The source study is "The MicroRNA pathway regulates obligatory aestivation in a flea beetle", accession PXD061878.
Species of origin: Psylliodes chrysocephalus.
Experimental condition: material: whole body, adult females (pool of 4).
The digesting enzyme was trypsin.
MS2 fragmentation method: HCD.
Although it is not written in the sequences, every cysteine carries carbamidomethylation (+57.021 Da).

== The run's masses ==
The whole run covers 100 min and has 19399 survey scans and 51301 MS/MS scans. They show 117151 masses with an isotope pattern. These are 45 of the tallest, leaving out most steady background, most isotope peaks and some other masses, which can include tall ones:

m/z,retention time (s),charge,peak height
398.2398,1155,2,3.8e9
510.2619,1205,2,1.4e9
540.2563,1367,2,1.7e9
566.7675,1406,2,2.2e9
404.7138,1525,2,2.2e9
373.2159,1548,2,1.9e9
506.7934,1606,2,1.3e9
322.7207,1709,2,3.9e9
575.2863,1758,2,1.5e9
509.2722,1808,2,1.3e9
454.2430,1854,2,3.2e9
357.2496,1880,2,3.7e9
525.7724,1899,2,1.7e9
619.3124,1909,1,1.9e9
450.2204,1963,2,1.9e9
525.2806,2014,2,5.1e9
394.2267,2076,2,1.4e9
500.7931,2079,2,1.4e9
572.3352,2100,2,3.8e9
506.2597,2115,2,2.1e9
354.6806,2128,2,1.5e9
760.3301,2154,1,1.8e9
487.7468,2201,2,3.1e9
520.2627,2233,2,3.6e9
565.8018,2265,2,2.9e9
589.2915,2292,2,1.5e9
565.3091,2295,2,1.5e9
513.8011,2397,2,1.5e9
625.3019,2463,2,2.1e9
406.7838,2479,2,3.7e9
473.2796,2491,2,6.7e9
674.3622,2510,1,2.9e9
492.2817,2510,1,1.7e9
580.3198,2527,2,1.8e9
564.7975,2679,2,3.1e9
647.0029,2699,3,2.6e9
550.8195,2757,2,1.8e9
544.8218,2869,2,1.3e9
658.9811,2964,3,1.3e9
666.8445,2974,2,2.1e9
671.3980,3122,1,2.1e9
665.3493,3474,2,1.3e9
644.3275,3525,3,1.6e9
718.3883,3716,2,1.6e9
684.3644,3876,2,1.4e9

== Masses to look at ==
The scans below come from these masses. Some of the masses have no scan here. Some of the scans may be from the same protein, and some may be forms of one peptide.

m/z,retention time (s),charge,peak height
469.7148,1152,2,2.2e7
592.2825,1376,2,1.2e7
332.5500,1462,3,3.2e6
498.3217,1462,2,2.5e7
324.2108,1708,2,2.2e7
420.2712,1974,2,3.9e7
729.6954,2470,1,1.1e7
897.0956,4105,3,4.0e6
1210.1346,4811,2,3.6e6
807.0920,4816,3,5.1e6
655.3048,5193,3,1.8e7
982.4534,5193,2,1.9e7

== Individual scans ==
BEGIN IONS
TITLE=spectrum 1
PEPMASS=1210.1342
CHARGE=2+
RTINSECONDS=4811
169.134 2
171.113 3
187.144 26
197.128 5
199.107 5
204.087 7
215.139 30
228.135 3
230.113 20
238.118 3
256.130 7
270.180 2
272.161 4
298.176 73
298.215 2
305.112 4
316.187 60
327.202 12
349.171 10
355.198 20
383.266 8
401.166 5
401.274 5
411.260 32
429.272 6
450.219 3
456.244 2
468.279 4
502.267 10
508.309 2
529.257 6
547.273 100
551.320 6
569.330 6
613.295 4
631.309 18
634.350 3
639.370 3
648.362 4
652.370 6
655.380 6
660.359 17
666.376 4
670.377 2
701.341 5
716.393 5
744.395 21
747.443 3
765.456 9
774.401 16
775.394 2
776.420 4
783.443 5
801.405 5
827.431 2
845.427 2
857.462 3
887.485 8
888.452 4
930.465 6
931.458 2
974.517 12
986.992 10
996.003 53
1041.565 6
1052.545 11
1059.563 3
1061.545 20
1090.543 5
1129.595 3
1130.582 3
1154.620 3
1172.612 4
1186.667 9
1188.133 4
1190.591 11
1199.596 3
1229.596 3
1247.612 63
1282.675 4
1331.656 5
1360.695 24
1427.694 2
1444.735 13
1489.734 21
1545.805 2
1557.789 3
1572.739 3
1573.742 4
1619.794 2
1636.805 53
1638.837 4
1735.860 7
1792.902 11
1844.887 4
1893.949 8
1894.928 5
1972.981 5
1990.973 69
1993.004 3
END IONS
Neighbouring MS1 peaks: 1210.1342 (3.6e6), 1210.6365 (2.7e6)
Peak annotations:
y3	349.171
y4	450.219
y5	547.273
y6	660.359
y7	774.401
y8	887.485
y9	974.517
y10	1061.545
y11	1190.591
y12	1247.612
y13	1360.695
y14	1489.734
y15	1636.805
y16	1735.860
y17	1792.902
y18	1893.949
y19++	996.003
y20++	1052.545
b2	215.139
b3	316.187
b4	429.272
b10	1059.563
y5-H2O	529.257
y12-H2O	1229.596
y15-NH3	1619.794
y19-H2O	1972.981
y19-H2O++	986.992
b2-H2O	197.128
b3-H2O	298.176
b4-H2O	411.260
b5-H2O	508.309
b7-H2O	666.376
b8-H2O	765.456
b10-H2O	1041.565
a2	187.144
a4	401.274
int IG	171.113
int PT	199.107
int LN	228.135
int PTG-H2O	238.118
int PTG	256.130
int PTGV	355.198
int PTSD	401.166
int PTGVF	502.267
int PTGVFE	631.309
Sequence: TLTLPTGVFEIGESSLNLPTSDK, probability 99%

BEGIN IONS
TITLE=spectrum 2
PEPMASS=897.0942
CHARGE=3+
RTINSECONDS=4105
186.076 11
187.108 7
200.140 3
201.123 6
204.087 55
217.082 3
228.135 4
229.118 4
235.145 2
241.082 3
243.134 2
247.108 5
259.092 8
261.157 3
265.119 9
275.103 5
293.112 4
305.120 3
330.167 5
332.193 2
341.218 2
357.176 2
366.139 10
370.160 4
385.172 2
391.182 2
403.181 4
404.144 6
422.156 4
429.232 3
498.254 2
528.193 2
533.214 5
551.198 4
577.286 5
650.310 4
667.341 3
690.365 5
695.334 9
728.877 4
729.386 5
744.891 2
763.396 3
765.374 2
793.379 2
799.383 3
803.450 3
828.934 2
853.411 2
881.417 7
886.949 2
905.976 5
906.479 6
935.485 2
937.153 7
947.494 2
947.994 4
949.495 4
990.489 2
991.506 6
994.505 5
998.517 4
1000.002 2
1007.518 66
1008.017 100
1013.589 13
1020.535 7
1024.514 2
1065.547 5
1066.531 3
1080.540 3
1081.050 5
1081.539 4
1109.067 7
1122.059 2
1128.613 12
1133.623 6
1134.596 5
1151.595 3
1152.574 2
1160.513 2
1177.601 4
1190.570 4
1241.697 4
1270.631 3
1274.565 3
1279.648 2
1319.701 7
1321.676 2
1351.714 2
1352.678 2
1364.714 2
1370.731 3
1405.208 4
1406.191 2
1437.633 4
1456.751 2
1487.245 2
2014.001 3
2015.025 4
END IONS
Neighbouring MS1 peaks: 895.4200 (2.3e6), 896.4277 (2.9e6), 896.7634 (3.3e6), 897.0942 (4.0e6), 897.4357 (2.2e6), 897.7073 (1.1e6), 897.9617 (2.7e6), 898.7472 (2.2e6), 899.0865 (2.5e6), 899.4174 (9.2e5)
Peak annotations:
b2	243.134
b6	695.334
b7	881.417
b8	994.505
b9	1065.547
b10	1152.574
b12	1364.714
y7-NH3	729.386
a3	330.167
a6	667.341
oxonium HexNAc-H2O	186.076
oxonium HexNAc	204.087
oxonium HexHexNAc	366.139
oxonium Hex2HexNAc	528.193
Y0++	905.976
Y1++	1007.518
Y1+Fuc++	1080.540
Y2++	1109.067
Y1	2014.001
Y0++ iso1	906.479
Y1++ iso1	1008.017
Y1+Fuc++ iso1	1081.050
Sequence: LEDSLHWLASVISAN(HexNAc2Hex2Fuc1)R picked at isotope +2, probability 90%

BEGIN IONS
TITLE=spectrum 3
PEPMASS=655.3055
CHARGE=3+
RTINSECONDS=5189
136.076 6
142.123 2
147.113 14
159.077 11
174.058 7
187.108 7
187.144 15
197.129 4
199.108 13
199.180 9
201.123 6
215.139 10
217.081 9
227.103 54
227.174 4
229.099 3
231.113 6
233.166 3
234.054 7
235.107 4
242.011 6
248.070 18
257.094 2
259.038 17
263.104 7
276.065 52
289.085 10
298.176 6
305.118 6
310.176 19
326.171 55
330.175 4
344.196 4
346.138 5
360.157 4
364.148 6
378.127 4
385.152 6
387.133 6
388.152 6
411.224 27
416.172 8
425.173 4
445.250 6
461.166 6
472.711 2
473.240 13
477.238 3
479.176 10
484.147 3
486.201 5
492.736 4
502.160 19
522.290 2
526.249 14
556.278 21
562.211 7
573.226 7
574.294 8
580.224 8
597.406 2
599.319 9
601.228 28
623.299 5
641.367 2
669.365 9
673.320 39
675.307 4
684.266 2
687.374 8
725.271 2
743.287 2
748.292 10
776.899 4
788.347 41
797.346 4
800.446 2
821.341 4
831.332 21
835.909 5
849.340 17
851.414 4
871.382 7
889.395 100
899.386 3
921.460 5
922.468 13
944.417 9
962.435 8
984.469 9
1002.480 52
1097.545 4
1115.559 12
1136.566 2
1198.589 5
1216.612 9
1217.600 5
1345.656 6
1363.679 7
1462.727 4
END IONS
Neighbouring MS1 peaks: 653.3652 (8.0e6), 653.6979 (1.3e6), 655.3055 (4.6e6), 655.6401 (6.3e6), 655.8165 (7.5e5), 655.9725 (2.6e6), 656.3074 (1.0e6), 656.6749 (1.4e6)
Peak annotations:
y1	147.113
y2	310.176
y3	411.224
y4	526.249
y5	673.320
y6	788.347
y7	889.395
y8	1002.480
y9	1115.559
y10	1216.612
y11	1363.679
b2	276.065
b4	502.160
b5	601.228
b6	748.292
b7	849.340
b8	962.435
y7-H2O	871.382
y8-H2O	984.469
y8-H2O++	492.736
y9-H2O	1097.545
y10-H2O	1198.589
y11-H2O	1345.656
y14-H2O++	835.909
b4-H2O	484.147
b7-H2O	831.332
b8-H2O	944.417
a2	248.070
int TL-CO	187.144
int TL-H2O	197.129
int PE-CO	199.108
int LL-CO	199.180
int TL	215.139
int TD	217.081
int PE	227.103
int LL	227.174
int DF-CO	235.107
int DF	263.104
int PEV	326.171
int TDF-H2O	346.138
int TDF	364.148
int DFD	378.127
int CPE	387.133
int PEVF	473.240
int EVFT	477.238
int TDFD	479.176
int CPEV	486.201
int PEVFTL	687.374
Y immonium	136.076
Sequence: DCPEVFTLLTDFDTYK, probability 99%

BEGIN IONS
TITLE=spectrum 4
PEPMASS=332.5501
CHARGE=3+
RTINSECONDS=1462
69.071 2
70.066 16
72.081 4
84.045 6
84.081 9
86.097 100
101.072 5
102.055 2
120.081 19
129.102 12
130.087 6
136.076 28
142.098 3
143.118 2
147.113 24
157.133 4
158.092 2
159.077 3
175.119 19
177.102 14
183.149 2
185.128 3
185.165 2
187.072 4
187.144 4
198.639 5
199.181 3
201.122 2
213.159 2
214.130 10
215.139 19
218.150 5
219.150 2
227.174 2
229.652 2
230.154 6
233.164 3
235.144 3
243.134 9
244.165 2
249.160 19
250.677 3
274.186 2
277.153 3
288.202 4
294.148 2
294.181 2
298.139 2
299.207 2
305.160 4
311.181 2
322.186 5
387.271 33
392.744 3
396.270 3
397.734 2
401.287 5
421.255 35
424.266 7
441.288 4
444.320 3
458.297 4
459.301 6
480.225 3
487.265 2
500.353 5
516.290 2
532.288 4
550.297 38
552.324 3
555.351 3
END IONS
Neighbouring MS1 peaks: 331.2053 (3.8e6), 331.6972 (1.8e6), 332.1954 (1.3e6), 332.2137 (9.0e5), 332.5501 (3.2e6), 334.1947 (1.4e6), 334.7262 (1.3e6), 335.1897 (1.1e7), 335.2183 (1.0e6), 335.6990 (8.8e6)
Peak annotations:
y1	147.113
y2	218.150
y4	444.320
b2	214.130
b3	311.181
b4	424.266
b5	552.324
y1-H2O	129.102
y1-NH3	130.087
y2-NH3	201.122
y5-NH3	555.351
a4	396.270
P immonium	70.066
Q-NH3 immonium	84.045
K-NH3 immonium	84.081
L/I immonium	86.097
Q immonium	101.072
Sequence: RGPIQLLAK, probability 99%

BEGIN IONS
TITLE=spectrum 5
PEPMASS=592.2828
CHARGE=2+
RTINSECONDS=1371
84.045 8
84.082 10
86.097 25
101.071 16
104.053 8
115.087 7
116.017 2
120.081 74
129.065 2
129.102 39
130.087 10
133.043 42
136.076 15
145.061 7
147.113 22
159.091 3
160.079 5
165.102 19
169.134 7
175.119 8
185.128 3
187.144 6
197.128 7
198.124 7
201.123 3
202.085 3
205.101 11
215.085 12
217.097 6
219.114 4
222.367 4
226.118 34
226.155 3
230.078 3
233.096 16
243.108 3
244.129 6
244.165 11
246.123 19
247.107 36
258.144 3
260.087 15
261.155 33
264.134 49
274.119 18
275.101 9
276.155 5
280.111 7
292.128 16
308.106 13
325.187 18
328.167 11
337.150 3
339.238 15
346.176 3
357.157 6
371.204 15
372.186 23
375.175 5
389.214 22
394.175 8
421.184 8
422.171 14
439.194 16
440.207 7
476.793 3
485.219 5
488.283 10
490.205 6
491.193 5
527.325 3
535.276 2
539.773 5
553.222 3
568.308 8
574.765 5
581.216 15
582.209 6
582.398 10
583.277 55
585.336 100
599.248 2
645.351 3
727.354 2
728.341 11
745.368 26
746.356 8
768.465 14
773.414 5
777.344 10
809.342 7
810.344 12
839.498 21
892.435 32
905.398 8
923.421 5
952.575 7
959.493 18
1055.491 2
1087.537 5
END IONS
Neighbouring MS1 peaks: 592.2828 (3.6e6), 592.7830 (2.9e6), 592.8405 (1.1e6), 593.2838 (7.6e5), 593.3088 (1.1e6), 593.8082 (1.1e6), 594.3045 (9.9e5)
Peak annotations:
y1	147.113
y2	261.155
y3	389.214
y4	488.283
y5	585.336
y6	745.368
y7	892.435
y8	1055.491
b2	292.128
b3	439.194
y1-H2O	129.102
y1-NH3	130.087
y2-NH3	244.129
y3-H2O	371.204
y3-NH3	372.186
y5-NH3	568.308
y6-NH3	728.341
b2-H2O	274.119
b2-NH3	275.101
b3-H2O	421.184
b3-NH3	422.171
b4-H2O	581.216
b6-H2O	777.344
b7-H2O	905.398
a1	101.071
a2	264.134
precursor-H2O++	583.277
int PV-CO	169.134
int PV	197.128
int QN	243.108
int FC-CO	280.111
int FC	308.106
int PVQ	325.187
int CPV	357.157
int CPVQ	485.219
Q-NH3 immonium	84.045
K-NH3 immonium	84.082
F immonium	120.081
C(cam) immonium	133.043
Y immonium	136.076
Sequence: QYFCPVQNK, probability 99%

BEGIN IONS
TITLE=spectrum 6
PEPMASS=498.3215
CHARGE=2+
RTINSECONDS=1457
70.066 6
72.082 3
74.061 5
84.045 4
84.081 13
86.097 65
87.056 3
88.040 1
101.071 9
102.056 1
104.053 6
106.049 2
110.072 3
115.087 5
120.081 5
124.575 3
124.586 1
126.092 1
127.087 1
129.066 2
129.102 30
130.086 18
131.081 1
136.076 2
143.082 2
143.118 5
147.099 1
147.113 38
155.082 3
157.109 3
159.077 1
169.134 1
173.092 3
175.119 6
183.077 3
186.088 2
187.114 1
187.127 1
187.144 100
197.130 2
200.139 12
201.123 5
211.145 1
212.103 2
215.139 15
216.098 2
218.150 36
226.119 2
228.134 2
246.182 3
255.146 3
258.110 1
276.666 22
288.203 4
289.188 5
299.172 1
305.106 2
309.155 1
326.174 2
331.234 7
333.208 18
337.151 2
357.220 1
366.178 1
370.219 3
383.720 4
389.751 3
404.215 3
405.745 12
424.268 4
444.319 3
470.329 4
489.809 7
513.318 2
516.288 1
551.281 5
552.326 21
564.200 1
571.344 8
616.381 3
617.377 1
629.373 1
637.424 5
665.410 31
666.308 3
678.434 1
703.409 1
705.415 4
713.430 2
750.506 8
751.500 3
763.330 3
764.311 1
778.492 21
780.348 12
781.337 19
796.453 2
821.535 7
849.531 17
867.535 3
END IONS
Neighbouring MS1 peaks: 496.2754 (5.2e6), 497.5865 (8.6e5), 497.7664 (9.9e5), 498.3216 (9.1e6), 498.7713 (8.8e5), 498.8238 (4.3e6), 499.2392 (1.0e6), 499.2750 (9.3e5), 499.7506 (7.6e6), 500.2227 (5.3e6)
Same neutral mass as scan 4, at another charge and at about the same time. The peaks in common include that scan's b4, b5, y1, y2 and y4.
Peak annotations:
y1	147.113
y2	218.150
y3	331.234
y4	444.319
b4	424.268
b5	552.326
b5++	276.666
b6	665.410
b6++	333.208
b7	778.492
b7++	389.751
b8	849.531
y1-H2O	129.102
y1-NH3	130.086
y2-H2O	200.139
y2-NH3	201.123
a8	821.535
precursor-NH3++	489.809
int GP-CO	127.087
int GP	155.082
int PI	211.145
P immonium	70.066
Q-NH3 immonium	84.045
K-NH3 immonium	84.081
L/I immonium	86.097
Q immonium	101.071
Sequence: RGPIQLLAK, probability 99%

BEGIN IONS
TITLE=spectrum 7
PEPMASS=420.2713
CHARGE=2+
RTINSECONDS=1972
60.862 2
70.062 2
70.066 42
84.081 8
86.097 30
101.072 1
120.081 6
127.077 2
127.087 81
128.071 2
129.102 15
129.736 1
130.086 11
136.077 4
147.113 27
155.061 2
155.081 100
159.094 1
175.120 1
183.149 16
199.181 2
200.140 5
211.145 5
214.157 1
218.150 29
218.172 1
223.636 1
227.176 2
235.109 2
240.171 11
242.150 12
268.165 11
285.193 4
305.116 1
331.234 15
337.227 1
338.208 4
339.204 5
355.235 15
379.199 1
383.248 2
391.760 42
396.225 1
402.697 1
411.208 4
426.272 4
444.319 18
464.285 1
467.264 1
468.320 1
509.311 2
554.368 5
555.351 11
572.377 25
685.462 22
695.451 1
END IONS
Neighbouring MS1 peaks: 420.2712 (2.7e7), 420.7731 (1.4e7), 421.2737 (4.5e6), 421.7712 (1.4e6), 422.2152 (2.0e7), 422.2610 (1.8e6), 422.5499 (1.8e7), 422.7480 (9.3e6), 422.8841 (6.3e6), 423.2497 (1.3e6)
Against scan 6, this peptide measures about 156.10 Da lighter. The peaks in common include scan 6's y1, y2, y3 and y4. Shifted by that mass: scan 6's b4 to 268.165 (b3 here), b5 to 396.225 (b4 here), b6 to 509.311 (b5 here).
Peak annotations:
y1	147.113
y2	218.150
y3	331.234
y4	444.319
y5	572.377
y6	685.462
y7++	391.760
b2	155.081
b3	268.165
b4	396.225
b5	509.311
y1-H2O	129.102
y1-NH3	130.086
y2-H2O	200.140
y5-NH3	555.351
y7-NH3++	383.248
b4-NH3	379.199
a2	127.087
a3	240.171
int PI-CO	183.149
int LL-CO	199.181
int PI	211.145
int IQ-CO	214.157
int LL	227.176
int IQ	242.150
int PIQ	339.204
int IQL	355.235
int QLLA	426.272
int IQLL	468.320
P immonium	70.066
K-NH3 immonium	84.081
L/I immonium	86.097
Q immonium	101.072
Sequence: GPIQLLAK, probability 99%

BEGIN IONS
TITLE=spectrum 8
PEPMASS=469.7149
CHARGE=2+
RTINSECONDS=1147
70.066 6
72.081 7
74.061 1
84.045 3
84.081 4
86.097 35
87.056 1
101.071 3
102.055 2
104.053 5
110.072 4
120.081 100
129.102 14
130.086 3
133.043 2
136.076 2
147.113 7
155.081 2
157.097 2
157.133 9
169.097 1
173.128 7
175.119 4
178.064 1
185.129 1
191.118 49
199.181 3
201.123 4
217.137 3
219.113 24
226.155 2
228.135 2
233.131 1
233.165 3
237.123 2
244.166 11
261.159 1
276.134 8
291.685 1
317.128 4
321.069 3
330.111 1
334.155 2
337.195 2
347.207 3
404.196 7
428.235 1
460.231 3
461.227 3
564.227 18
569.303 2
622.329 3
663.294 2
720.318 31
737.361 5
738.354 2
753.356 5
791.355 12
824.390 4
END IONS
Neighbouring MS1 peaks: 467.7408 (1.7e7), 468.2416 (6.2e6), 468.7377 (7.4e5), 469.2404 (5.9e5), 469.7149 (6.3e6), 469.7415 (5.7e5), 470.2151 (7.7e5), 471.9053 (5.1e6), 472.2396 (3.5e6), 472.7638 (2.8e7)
Peak annotations:
y1	147.113
y2	244.166
y3	404.196
y4	564.227
y5	663.294
y6	720.318
y7	791.355
b2	219.113
b3	276.134
y1-H2O	129.102
y1-NH3	130.086
y2-H2O	226.155
a2	191.118
int GV	157.097
int AGV	228.135
int GVC	317.128
int CC	321.069
P immonium	70.066
V immonium	72.081
K-NH3 immonium	84.081
F immonium	120.081
C(cam) immonium	133.043
Sequence: FAGVCCPK, probability 99%

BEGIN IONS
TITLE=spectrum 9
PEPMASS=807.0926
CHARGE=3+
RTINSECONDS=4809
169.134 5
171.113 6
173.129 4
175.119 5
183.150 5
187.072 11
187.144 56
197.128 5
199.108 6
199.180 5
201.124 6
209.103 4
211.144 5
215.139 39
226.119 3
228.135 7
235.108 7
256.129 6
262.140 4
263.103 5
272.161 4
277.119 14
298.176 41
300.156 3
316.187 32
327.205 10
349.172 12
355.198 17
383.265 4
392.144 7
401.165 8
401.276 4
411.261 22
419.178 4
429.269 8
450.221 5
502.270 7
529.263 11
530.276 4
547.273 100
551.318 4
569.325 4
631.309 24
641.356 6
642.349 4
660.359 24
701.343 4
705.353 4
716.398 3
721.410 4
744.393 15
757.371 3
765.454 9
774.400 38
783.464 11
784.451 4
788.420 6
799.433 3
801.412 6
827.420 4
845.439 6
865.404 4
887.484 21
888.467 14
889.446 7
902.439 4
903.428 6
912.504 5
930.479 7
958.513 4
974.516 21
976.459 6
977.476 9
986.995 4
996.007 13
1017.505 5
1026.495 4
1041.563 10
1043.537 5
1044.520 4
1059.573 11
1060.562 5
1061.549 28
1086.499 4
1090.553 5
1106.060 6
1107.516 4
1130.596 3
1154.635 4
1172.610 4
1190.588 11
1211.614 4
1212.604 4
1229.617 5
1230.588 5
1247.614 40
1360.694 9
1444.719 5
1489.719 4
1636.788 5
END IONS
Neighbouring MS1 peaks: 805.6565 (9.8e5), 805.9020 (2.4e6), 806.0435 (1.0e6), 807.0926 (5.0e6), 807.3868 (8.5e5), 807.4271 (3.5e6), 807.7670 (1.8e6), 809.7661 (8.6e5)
The same neutral mass as scan 1, in a different charge state and at about the same time. Shared peaks include that scan's y7, y8, y9, y10, y11, y12, y13 and y19++.
Peak annotations:
y2	262.140
y3	349.172
y4	450.221
y5	547.273
y6	660.359
y7	774.400
y8	887.484
y9	974.516
y10	1061.549
y11	1190.588
y12	1247.614
y13	1360.694
y19++	996.007
b2	215.139
b3	316.187
b4	429.269
b8	783.464
b10	1059.573
y5-H2O	529.263
y6-H2O	642.349
y7-NH3	757.371
y10-H2O	1043.537
y10-NH3	1044.520
y12-NH3	1230.588
y19-H2O++	986.995
b2-H2O	197.128
b3-H2O	298.176
b4-H2O	411.261
b8-H2O	765.454
b10-H2O	1041.563
a2	187.144
a4	401.276
precursor-NH3+++	801.412
int IG	171.113
int SL-CO	173.129
int LP-CO	183.150
int GE	187.072
int PT	199.108
int SL	201.124
int LP	211.144
int LN	228.135
int PTG	256.129
int FE	277.119
int EIG	300.156
int PTGV	355.198
int PTSD	401.165
int PTGVF	502.270
int PTGVFE	631.309
Sequence: TLTLPTGVFEIGESSLNLPTSDK, probability 99%

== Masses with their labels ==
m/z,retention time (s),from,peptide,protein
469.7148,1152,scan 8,FAGVCCPK,Inter-alpha-trypsin inhibitor heavy chain H4-like (A0A9P0D302)
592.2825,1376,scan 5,QYFCPVQNK,Inter-alpha-trypsin inhibitor heavy chain H4-like (A0A9P0D302)
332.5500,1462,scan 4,RGPIQLLAK,Inter-alpha-trypsin inhibitor heavy chain H4-like (A0A9P0D302)
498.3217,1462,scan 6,RGPIQLLAK,Inter-alpha-trypsin inhibitor heavy chain H4-like (A0A9P0D302)
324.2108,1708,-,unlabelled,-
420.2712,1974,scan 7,GPIQLLAK,Inter-alpha-trypsin inhibitor heavy chain H4-like (A0A9P0D302)
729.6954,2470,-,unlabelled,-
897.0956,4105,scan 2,LEDSLHWLASVISAN(HexNAc2Hex2Fuc1)R picked at isotope +2,Inter-alpha-trypsin inhibitor heavy chain H4-like (A0A9P0D302)
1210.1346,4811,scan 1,TLTLPTGVFEIGESSLNLPTSDK,Inter-alpha-trypsin inhibitor heavy chain H4-like (A0A9P0D302)
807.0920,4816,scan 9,TLTLPTGVFEIGESSLNLPTSDK,Inter-alpha-trypsin inhibitor heavy chain H4-like (A0A9P0D302)
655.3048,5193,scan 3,DCPEVFTLLTDFDTYK,Inter-alpha-trypsin inhibitor heavy chain H4-like (A0A9P0D302)
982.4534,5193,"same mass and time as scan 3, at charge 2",DCPEVFTLLTDFDTYK,Inter-alpha-trypsin inhibitor heavy chain H4-like (A0A9P0D302)

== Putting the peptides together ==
- Scans 1, 2, 3, 4, 5, 6, 7, 8 and 9: 7 peptides of Inter-alpha-trypsin inhibitor heavy chain H4-like (PSYICH_LOCUS13579, A0A9P0D302). These scans cover residues 570-578, 756-794 and 811-843 of its 847 residues.